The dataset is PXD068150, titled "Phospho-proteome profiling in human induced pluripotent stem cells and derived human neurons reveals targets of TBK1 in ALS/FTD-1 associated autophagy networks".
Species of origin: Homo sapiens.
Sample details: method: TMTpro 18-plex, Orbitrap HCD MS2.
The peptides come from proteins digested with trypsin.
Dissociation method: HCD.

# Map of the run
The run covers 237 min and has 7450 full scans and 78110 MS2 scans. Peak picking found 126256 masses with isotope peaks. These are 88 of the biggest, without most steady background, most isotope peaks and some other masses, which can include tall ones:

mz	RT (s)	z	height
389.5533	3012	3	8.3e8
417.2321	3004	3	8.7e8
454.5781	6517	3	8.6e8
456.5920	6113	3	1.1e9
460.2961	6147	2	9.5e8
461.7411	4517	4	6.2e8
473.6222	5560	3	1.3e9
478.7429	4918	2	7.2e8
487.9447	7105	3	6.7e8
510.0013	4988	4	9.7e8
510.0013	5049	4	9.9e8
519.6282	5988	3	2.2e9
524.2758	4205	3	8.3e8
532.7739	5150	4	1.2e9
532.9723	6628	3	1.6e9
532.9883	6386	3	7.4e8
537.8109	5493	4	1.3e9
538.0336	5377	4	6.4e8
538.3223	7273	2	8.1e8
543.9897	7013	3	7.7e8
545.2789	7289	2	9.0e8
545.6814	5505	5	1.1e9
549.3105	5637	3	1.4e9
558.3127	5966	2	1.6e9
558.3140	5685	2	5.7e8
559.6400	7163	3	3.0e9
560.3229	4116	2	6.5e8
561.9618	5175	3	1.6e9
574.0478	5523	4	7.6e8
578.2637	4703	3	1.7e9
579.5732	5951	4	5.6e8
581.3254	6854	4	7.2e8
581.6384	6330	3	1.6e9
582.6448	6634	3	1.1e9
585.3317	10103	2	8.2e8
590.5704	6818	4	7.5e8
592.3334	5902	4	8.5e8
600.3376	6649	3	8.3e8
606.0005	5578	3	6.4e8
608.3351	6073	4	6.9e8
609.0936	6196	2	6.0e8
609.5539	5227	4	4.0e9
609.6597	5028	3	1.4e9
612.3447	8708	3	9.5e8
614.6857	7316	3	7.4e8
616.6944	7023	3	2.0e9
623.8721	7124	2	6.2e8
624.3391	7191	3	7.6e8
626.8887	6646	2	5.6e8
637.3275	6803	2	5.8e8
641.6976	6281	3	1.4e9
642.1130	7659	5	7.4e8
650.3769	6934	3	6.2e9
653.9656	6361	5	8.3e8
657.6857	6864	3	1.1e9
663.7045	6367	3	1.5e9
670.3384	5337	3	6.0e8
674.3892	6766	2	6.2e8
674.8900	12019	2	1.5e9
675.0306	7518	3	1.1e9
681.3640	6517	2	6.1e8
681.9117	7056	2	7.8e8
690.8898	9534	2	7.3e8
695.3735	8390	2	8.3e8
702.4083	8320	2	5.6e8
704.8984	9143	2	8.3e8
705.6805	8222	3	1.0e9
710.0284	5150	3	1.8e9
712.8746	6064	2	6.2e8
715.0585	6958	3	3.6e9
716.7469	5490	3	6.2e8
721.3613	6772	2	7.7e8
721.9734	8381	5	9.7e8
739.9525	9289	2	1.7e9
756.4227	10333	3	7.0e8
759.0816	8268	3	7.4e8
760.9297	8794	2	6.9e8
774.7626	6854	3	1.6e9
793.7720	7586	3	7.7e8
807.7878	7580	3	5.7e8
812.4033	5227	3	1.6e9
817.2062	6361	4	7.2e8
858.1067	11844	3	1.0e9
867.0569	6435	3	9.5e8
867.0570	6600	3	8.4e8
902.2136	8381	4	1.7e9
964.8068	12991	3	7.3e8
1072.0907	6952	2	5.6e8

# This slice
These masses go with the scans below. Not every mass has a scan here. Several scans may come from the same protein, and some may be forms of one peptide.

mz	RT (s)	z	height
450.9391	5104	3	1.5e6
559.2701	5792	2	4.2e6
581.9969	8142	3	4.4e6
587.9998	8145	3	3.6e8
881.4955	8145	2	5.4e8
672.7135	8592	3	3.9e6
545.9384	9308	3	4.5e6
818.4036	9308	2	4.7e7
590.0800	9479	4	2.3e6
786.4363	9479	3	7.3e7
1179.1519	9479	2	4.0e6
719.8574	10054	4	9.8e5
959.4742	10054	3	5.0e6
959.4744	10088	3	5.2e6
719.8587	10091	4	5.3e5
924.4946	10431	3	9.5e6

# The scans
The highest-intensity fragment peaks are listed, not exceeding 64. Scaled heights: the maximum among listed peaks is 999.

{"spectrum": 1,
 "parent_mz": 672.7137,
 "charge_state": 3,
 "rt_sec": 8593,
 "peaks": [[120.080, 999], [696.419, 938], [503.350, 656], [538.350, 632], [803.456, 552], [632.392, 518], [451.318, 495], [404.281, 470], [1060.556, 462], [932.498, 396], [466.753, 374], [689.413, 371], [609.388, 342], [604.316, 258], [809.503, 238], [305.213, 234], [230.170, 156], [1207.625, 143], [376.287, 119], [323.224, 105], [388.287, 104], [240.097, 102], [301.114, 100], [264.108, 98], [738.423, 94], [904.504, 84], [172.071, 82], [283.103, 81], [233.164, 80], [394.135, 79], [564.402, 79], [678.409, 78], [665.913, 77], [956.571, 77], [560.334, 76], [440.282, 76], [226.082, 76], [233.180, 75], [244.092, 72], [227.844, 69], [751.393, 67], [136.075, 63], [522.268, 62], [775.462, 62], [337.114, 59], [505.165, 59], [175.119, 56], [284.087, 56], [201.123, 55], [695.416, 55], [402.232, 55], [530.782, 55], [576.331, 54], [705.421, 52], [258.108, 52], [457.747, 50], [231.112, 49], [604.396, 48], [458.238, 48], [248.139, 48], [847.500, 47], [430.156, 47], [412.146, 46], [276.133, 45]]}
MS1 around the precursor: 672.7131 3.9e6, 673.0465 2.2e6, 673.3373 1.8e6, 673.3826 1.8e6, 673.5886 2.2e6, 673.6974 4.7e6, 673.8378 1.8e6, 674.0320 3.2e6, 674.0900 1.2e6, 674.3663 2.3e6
Putative peptide: [+304.2071]-VVEGNEQFISASK[+304.2071] - secure, 99%
Peak identities: {"120.080": "immonium F", "172.071": "int GN", "201.123": "int IS", "226.082": "int NE-H2O", "240.097": "int EQ-H2O", "244.092": "int NE", "248.139": "int QF-CO", "258.108": "int EQ", "276.133": "int QF", "283.103": "int EGN-H2O", "301.114": "int EGN", "305.213": "cleaved tag", "376.287": "a1", "404.281": "b1", "430.156": "int EGNE", "451.318": "y1", "503.350": "b2", "538.350": "y2", "604.396": "a3", "609.388": "y3", "632.392": "b3", "678.409": "y4-H2O", "689.413": "b4", "696.419": "y4", "775.462": "a5", "803.456": "b5", "809.503": "y5", "904.504": "a6", "932.498": "b6", "956.571": "y6", "1060.556": "b7", "1207.625": "b8"}

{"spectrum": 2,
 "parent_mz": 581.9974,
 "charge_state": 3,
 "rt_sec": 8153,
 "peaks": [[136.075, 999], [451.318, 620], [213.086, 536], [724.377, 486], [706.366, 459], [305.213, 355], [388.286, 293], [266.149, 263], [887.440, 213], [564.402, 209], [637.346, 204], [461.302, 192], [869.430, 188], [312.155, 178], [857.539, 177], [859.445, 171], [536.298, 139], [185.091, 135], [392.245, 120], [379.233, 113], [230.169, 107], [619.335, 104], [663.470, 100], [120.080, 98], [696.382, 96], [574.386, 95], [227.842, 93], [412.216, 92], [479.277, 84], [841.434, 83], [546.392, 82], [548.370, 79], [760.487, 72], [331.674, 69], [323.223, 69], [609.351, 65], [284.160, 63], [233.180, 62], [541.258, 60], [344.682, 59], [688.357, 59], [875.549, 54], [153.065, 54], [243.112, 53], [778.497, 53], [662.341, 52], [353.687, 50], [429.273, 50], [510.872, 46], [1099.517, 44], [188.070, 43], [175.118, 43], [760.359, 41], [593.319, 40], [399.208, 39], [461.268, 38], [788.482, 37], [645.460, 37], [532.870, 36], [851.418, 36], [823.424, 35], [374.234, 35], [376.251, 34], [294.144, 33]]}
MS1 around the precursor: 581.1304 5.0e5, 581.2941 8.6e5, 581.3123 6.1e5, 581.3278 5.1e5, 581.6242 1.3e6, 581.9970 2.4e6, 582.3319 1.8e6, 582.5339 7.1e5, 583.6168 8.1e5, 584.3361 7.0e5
Putative peptide: no confident match

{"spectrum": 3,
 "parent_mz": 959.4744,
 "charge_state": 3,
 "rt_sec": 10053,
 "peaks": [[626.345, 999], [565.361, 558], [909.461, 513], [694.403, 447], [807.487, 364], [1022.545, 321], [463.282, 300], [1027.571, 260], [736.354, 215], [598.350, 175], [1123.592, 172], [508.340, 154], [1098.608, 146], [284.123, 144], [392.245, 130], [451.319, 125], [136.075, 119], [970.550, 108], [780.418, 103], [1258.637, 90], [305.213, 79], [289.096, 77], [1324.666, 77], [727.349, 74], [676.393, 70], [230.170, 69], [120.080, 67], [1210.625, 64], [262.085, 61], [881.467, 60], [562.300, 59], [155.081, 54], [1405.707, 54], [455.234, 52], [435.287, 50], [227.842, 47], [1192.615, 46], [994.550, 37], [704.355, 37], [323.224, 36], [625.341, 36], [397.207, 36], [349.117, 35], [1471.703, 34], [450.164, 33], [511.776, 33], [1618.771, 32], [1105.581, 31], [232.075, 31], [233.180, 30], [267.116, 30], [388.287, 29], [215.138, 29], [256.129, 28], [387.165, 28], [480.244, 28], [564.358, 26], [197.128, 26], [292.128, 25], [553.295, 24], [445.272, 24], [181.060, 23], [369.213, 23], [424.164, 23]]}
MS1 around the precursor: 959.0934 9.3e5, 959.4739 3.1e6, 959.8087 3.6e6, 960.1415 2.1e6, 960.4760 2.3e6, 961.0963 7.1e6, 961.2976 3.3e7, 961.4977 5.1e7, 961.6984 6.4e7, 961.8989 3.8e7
Putative peptide: [+304.2071]-SAYPGQ[+0.9840]ITSNM[+15.9949]FC[+57.0215]AGYLEGGK[+304.2071] - secure, 99%
Peak identities: {"120.080": "immonium F", "136.075": "immonium Y", "155.081": "int PG", "197.128": "int IT-H2O", "215.138": "int IT", "232.075": "int C[+57.0215]A", "262.085": "int NM[+15.9949]", "284.123": "int PGQ[+0.9840]", "289.096": "int C[+57.0215]AG", "292.128": "int AGY", "305.213": "cleaved tag", "349.117": "int SNM[+15.9949]", "392.245": "b1", "397.207": "int PGQ[+0.9840]I", "435.287": "a2", "445.272": "b2-H2O", "450.164": "int TSNM[+15.9949]", "451.319": "y1", "463.282": "b2", "508.340": "y2", "565.361": "y3", "598.350": "a3", "626.345": "b3", "676.393": "y4-H2O", "694.403": "y4", "780.418": "b5", "807.487": "y5", "881.467": "a6", "909.461": "b6", "970.550": "y6", "994.550": "a7", "1022.545": "b7", "1027.571": "y7", "1098.608": "y8", "1105.581": "b8-H2O", "1123.592": "b8", "1192.615": "b9-H2O", "1210.625": "b9", "1258.637": "y9", "1324.666": "b10", "1405.707": "y10", "1471.703": "b11", "1618.771": "b12"}

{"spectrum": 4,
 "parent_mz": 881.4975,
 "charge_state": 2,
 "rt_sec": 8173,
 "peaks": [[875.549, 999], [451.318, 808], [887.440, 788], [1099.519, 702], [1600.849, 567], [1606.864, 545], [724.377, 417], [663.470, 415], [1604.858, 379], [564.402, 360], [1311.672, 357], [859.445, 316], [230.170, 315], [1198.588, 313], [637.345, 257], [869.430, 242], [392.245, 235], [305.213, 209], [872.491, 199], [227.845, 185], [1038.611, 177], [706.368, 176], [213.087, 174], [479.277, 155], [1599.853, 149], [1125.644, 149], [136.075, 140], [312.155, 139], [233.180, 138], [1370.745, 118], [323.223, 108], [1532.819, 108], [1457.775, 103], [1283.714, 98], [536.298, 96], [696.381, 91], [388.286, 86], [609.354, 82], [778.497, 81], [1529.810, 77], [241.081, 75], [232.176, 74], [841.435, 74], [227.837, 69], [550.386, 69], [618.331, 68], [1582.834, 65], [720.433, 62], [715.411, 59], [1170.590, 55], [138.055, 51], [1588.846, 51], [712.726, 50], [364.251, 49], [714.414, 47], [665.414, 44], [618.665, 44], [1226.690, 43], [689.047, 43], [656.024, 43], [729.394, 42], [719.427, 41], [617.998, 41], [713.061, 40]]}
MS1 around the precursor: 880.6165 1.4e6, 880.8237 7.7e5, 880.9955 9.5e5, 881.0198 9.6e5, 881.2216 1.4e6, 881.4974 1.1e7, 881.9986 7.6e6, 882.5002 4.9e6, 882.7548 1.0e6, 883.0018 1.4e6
Putative peptide: [+304.2071]-SSGTSYPDVLK[+304.2071] - secure, 99%
Peak identities: {"136.075": "immonium Y", "213.087": "int PD", "305.213": "cleaved tag", "312.155": "int PDV", "364.251": "a1", "392.245": "b1", "451.318": "y1", "479.277": "b2", "536.298": "b3", "564.402": "y2", "609.354": "a4", "637.345": "b4", "663.470": "y3", "696.381": "a5", "706.368": "b5-H2O", "724.377": "b5", "778.497": "y4", "859.445": "a6", "869.430": "b6-H2O", "872.491": "p-H2O 2+", "875.549": "y5", "887.440": "b6", "1038.611": "y6", "1099.519": "b8", "1125.644": "y7", "1170.590": "a9", "1198.588": "b9", "1226.690": "y8", "1283.714": "y9", "1311.672": "b10", "1370.745": "y10"}

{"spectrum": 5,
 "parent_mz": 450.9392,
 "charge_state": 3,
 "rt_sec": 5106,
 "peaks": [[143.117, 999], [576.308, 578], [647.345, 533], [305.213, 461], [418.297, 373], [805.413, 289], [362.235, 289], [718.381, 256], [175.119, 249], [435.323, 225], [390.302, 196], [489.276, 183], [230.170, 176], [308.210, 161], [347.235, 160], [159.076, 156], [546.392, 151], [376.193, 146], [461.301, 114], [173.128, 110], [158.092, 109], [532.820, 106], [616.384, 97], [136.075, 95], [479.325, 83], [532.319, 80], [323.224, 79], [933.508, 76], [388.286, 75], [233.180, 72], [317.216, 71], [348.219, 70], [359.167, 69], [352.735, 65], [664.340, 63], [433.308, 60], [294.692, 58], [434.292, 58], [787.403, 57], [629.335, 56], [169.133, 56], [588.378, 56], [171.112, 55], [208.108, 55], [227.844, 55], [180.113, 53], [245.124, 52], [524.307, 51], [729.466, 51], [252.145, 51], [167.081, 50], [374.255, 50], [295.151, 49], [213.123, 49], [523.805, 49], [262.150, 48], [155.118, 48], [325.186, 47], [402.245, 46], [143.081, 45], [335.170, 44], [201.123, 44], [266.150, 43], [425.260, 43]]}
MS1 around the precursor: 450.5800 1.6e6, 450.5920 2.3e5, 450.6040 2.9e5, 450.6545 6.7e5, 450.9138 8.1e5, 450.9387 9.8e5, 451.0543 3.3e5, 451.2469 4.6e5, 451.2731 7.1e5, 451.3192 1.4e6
Putative peptide: LK[+304.2071]SAASLNSR - secure, 99%
Peak identities: {"158.092": "y1-NH3", "175.119": "y1", "245.124": "y2-NH3", "262.150": "y2", "305.213": "cleaved tag", "308.210": "b3-H2O 2+", "317.216": "b3 2+", "352.735": "b4 2+", "359.167": "y3-NH3", "376.193": "y3", "489.276": "y4", "546.392": "b2", "576.308": "y5", "629.335": "y6-H2O", "647.345": "y6", "718.381": "y7", "787.403": "y8-H2O", "805.413": "y8"}

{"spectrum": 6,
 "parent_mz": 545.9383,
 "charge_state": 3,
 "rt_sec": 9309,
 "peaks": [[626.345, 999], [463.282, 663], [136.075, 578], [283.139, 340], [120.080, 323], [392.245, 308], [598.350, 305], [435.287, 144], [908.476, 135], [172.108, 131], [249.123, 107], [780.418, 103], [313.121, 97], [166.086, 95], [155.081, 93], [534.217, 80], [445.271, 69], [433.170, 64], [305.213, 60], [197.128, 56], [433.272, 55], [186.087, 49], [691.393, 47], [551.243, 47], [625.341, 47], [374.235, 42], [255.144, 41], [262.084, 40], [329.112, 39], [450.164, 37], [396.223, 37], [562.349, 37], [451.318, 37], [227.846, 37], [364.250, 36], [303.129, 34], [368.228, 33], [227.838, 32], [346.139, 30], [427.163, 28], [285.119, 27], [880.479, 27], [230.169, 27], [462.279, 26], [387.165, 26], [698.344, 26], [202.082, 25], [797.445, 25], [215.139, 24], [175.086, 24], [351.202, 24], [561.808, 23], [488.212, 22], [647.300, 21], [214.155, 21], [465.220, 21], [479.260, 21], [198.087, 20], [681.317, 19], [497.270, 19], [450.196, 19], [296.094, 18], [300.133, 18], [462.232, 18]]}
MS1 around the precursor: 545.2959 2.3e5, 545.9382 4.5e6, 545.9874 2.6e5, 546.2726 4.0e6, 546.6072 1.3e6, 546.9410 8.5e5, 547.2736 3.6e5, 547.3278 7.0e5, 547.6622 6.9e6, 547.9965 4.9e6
Against scan 3, the neutral mass is about 1240.61 Da lighter. Recurring here: scan 3's b1, b2, b3 and b5.
Putative peptide: [+304.2071]-SAYPGQITSNM[+15.9949]F - secure, 99%
Peak identities: {"120.080": "immonium F", "136.075": "immonium Y", "155.081": "int PG", "166.086": "y1", "186.087": "int GQ", "197.128": "int IT-H2O", "202.082": "int SN", "215.139": "int IT", "249.123": "y2-CH4SO", "262.084": "int NM[+15.9949]", "283.139": "int PGQ", "285.119": "int TSN-H2O", "303.129": "int TSN", "305.213": "cleaved tag", "313.121": "y2", "364.250": "a1", "392.245": "b1", "396.223": "int PGQI", "427.163": "y3", "435.287": "a2", "445.271": "b2-H2O", "450.164": "int TSNM[+15.9949]", "450.196": "y4-CH4SO", "463.282": "b2", "497.270": "int PGQIT", "551.243": "y5-CH4SO", "598.350": "a3", "626.345": "b3", "780.418": "b5", "880.479": "a6", "908.476": "b6"}

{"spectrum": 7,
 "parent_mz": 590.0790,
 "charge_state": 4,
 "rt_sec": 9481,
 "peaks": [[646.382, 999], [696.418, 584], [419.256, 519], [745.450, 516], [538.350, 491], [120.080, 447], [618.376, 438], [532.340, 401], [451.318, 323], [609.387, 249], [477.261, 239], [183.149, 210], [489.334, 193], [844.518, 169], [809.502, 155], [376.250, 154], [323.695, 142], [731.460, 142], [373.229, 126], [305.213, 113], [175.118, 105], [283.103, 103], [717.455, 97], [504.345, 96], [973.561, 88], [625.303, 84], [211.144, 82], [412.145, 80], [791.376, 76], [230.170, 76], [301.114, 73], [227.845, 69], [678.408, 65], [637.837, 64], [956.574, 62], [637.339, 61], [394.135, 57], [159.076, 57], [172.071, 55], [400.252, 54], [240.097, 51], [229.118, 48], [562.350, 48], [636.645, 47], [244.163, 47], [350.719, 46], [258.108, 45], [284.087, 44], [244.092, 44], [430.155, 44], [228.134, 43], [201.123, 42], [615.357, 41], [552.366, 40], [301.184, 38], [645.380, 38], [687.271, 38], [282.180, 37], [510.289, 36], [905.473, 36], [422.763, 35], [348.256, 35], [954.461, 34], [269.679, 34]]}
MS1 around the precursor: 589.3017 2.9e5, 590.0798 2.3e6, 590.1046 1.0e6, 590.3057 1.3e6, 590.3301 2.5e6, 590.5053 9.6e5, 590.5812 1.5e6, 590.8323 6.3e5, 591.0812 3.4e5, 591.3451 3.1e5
Against scan 1, the neutral mass is about 341.17 Da heavier. The peaks in common include scan 1's y1, y2, y3, y4, y5 and y6. Shifted by that mass: that scan's b1 to 745.450 (b4 here), b2 to 844.518 (b5 here), b3 to 973.561 (b6 here).
Putative peptide: [+304.2071]-NINVVEGNEQFISASK[+304.2071] - secure, 99%
Peak identities: {"120.080": "immonium F", "159.076": "int SA", "172.071": "int GN", "201.123": "int IS", "228.134": "int IN", "229.118": "int VE", "240.097": "int EQ-H2O", "244.092": "int NE", "258.108": "int EQ", "269.679": "y2 2+", "283.103": "int EGN-H2O", "301.114": "int EGN", "305.213": "cleaved tag", "419.256": "b1", "430.155": "int EGNE", "451.318": "y1", "504.345": "a2", "532.340": "b2", "538.350": "y2", "609.387": "y3", "646.382": "b3", "678.408": "y4-H2O", "696.418": "y4", "717.455": "a4", "745.450": "b4", "809.502": "y5", "844.518": "b5", "956.574": "y6", "973.561": "b6"}

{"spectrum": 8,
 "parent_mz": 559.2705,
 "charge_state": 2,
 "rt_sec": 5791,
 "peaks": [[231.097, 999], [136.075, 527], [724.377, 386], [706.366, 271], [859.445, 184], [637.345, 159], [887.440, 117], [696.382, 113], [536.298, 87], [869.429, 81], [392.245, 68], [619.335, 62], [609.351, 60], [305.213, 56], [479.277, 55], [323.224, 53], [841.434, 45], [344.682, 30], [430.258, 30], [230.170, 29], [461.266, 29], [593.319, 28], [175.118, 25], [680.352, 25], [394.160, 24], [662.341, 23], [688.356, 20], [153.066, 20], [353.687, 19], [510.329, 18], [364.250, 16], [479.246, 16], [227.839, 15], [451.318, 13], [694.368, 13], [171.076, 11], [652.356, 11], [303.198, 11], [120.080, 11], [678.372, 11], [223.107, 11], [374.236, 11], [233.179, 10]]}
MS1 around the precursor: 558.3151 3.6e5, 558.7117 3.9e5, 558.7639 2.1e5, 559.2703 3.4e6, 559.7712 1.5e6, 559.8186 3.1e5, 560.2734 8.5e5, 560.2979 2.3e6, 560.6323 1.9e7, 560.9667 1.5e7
Compared with scan 4, this peptide measures about 644.45 Da lighter. Recurring here: scan 4's b1, b2, b3, b4, b5 and b6. Moved by the same mass: that scan's y5 to 231.097 (y2 here), y6 to 394.160 (y3 here).
Putative peptide: [+304.2071]-SSGTSYPD - secure, 99%
Peak identities: {"136.075": "immonium Y", "231.097": "y2", "305.213": "cleaved tag", "364.250": "a1", "392.245": "b1", "394.160": "y3", "461.266": "b2-H2O", "479.277": "b2", "536.298": "b3", "609.351": "a4", "619.335": "b4-H2O", "637.345": "b4", "696.382": "a5", "706.366": "b5-H2O", "724.377": "b5", "859.445": "a6", "869.429": "b6-H2O", "887.440": "b6"}

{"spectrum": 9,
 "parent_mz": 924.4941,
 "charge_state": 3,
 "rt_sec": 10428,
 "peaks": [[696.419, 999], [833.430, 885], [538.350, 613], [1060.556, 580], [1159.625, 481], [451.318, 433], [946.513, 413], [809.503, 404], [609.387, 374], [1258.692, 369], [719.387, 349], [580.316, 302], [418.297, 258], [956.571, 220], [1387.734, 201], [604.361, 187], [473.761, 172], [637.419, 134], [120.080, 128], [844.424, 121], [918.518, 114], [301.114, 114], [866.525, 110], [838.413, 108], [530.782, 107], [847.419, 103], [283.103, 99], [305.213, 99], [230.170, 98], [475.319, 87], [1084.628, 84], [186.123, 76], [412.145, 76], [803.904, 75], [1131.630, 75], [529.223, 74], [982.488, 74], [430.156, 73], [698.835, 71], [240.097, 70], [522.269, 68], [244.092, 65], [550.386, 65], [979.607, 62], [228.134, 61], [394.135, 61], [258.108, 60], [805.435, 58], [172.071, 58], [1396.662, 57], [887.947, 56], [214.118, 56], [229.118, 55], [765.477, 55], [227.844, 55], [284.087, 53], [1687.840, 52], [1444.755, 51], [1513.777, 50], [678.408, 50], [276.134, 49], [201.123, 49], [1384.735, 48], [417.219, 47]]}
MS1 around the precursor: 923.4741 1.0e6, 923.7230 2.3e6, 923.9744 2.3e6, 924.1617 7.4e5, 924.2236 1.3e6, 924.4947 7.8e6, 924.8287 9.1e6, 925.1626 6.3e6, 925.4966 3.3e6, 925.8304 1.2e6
Compared with scan 7, this peptide measures about 414.17 Da heavier. Shared peaks include that scan's y1, y2, y3, y4, y5 and y6. Shifted by that mass: that scan's b1 to 833.430 (b5 here), b2 to 946.513 (b6 here), b3 to 1060.556 (b7 here), b4 to 1159.625 (b8 here), b5 to 1258.692 (b9 here).
Putative peptide: [+304.2071]-LGEDNINVVEGNEQFISASK[+304.2071] - secure, 99%
Peak identities: {"120.080": "immonium F", "172.071": "int GN", "186.123": "int NV-CO", "201.123": "int IS", "214.118": "int NV", "228.134": "int NI", "229.118": "int VE", "240.097": "int EQ-H2O", "244.092": "int NE", "258.108": "int EQ", "276.134": "int QF", "283.103": "int EGN-H2O", "301.114": "int EGN", "305.213": "cleaved tag", "418.297": "b1", "430.156": "int EGNE", "451.318": "y1", "475.319": "b2", "538.350": "y2", "604.361": "b3", "609.387": "y3", "678.408": "y4-H2O", "696.419": "y4", "719.387": "b4", "805.435": "a5", "809.503": "y5", "833.430": "b5", "918.518": "a6", "946.513": "b6", "956.571": "y6", "1060.556": "b7", "1084.628": "y7", "1131.630": "a8", "1159.625": "b8", "1258.692": "b9", "1384.735": "y10", "1387.734": "b10", "1444.755": "b11", "1513.777": "y11", "1687.840": "b13"}
Likely interfering peptide: [+304.2071]-REEEEFNTGPLSVLTQSVK[+304.2071] (3+), giving y2 550.386, y3 637.419, y4 765.477, y5 866.525, y6 979.607, b9 1396.662

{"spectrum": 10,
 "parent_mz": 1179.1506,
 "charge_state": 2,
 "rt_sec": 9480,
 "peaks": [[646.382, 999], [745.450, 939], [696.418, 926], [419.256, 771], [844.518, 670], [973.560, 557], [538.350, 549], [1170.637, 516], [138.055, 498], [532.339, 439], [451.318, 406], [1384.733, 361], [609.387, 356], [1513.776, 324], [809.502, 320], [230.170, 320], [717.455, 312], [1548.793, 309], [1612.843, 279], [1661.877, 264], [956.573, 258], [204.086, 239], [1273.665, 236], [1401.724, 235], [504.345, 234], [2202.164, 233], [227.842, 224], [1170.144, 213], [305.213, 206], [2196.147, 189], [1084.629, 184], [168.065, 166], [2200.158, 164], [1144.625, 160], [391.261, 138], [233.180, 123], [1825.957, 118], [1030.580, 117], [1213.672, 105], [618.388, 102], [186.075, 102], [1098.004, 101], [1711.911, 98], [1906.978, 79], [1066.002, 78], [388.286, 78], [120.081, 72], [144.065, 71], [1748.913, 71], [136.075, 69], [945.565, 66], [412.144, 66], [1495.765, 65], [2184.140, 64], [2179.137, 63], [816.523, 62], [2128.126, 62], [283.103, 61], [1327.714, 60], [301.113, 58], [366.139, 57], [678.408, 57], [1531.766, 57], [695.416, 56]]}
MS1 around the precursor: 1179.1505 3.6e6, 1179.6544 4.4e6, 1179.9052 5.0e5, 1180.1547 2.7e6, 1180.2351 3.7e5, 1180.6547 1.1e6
The same neutral mass as scan 7, at another charge and at about the same time. Recurring here: that scan's b5, b6, y1, y2, y3, y4, y5 and y6.
Putative peptide: [+304.2071]-NINVVEGNEQFISASK[+304.2071] - secure, 99%
Peak identities: {"120.081": "immonium F", "283.103": "int EGN-H2O", "301.113": "int EGN", "305.213": "cleaved tag", "391.261": "a1", "419.256": "b1", "451.318": "y1", "504.345": "a2", "532.339": "b2", "538.350": "y2", "609.387": "y3", "618.388": "a3", "646.382": "b3", "678.408": "y4-H2O", "696.418": "y4", "717.455": "a4", "745.450": "b4", "809.502": "y5", "816.523": "a5", "844.518": "b5", "945.565": "a6", "956.573": "y6", "973.560": "b6", "1030.580": "b7", "1084.629": "y7", "1144.625": "b8", "1170.144": "p-H2O 2+", "1170.637": "p-NH3 2+", "1213.672": "y8", "1273.665": "b9", "1327.714": "y9", "1384.733": "y10", "1401.724": "b10", "1495.765": "y11-H2O", "1513.776": "y11", "1531.766": "b11-NH3", "1548.793": "b11", "1612.843": "y12", "1661.877": "b12", "1711.911": "y13", "1748.913": "b13", "1825.957": "y14", "1906.978": "b15"}

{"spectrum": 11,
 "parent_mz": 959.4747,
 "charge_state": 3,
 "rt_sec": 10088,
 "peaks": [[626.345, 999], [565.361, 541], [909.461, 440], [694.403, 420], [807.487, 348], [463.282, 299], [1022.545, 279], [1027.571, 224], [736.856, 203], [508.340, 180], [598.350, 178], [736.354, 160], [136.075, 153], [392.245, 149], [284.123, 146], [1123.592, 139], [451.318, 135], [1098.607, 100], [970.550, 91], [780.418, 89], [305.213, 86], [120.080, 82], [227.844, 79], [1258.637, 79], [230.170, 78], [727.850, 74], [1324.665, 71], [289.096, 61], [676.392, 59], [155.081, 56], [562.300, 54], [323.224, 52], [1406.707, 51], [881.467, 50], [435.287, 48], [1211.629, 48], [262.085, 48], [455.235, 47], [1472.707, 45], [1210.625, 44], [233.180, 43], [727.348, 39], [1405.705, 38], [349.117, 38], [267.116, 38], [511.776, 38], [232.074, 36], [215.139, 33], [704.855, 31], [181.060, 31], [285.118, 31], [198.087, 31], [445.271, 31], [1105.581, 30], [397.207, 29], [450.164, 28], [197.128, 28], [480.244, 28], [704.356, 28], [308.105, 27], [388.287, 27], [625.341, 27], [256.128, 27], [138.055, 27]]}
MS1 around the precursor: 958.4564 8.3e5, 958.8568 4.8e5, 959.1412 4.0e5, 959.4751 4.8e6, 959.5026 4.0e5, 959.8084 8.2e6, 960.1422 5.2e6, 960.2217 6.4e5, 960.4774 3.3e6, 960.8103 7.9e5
Same precursor as scan 3. Shared peaks include that scan's y3, y4, y5, y6, y7, y8, y9 and y10.
Putative peptide: [+304.2071]-SAYPGQ[+0.9840]ITSNM[+15.9949]FC[+57.0215]AGYLEGGK[+304.2071] - secure, 99%
Peak identities: {"120.080": "immonium F", "136.075": "immonium Y", "155.081": "int PG", "197.128": "int IT-H2O", "215.139": "int IT", "232.074": "int C[+57.0215]A", "262.085": "int NM[+15.9949]", "284.123": "int PGQ[+0.9840]", "289.096": "int C[+57.0215]AG", "305.213": "cleaved tag", "308.105": "int FC[+57.0215]", "349.117": "int SNM[+15.9949]", "392.245": "b1", "397.207": "int PGQ[+0.9840]I", "435.287": "a2", "445.271": "b2-H2O", "450.164": "int TSNM[+15.9949]", "451.318": "y1", "463.282": "b2", "508.340": "y2", "565.361": "y3", "598.350": "a3", "626.345": "b3", "676.392": "y4-H2O", "694.403": "y4", "780.418": "b5", "807.487": "y5", "881.467": "a6", "909.461": "b6", "970.550": "y6", "1022.545": "b7", "1027.571": "y7", "1098.607": "y8", "1105.581": "b8-H2O", "1123.592": "b8", "1210.625": "b9", "1211.629": "b9 isotope", "1258.637": "y9", "1324.665": "b10", "1405.705": "y10", "1406.707": "y10 isotope"}

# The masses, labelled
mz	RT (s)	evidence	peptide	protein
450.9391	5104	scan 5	LK[+304.2071]SAASLNSR	PRSS1 of Bos taurus, a contaminant
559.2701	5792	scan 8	[+304.2071]-SSGTSYPD	PRSS1 of Bos taurus, a contaminant
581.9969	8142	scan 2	not assigned	-
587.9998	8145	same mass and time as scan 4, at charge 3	[+304.2071]-SSGTSYPDVLK[+304.2071]	PRSS1 of Bos taurus, a contaminant
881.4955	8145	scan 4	[+304.2071]-SSGTSYPDVLK[+304.2071]	PRSS1 of Bos taurus, a contaminant
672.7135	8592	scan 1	[+304.2071]-VVEGNEQFISASK[+304.2071]	PRSS1 of Bos taurus, a contaminant
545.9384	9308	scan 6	[+304.2071]-SAYPGQITSNM[+15.9949]F	PRSS1 of Bos taurus, a contaminant
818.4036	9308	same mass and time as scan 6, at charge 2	[+304.2071]-SAYPGQITSNM[+15.9949]F	PRSS1 of Bos taurus, a contaminant
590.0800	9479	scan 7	[+304.2071]-NINVVEGNEQFISASK[+304.2071]	PRSS1 of Bos taurus, a contaminant
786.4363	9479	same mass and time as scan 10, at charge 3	[+304.2071]-NINVVEGNEQFISASK[+304.2071]	PRSS1 of Bos taurus, a contaminant
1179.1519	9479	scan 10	[+304.2071]-NINVVEGNEQFISASK[+304.2071]	PRSS1 of Bos taurus, a contaminant
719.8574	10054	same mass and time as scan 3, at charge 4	[+304.2071]-SAYPGQ[+0.9840]ITSNM[+15.9949]FC[+57.0215]AGYLEGGK[+304.2071]	PRSS1 of Bos taurus, a contaminant
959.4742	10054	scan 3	[+304.2071]-SAYPGQ[+0.9840]ITSNM[+15.9949]FC[+57.0215]AGYLEGGK[+304.2071]	PRSS1 of Bos taurus, a contaminant
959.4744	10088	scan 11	[+304.2071]-SAYPGQ[+0.9840]ITSNM[+15.9949]FC[+57.0215]AGYLEGGK[+304.2071]	PRSS1 of Bos taurus, a contaminant
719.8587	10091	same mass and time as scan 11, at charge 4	[+304.2071]-SAYPGQ[+0.9840]ITSNM[+15.9949]FC[+57.0215]AGYLEGGK[+304.2071]	PRSS1 of Bos taurus, a contaminant
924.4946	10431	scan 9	[+304.2071]-LGEDNINVVEGNEQFISASK[+304.2071]	PRSS1 of Bos taurus, a contaminant

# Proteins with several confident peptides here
- Scans 1, 3, 4, 5, 6, 7, 8, 9, 10 and 11: 8 peptides of Serine protease 1 (PRSS1, P00760, Bos taurus), a common contaminant. These scans cover residues 73-92, 113-122, 149-159 and 173-193 of its 246 residues.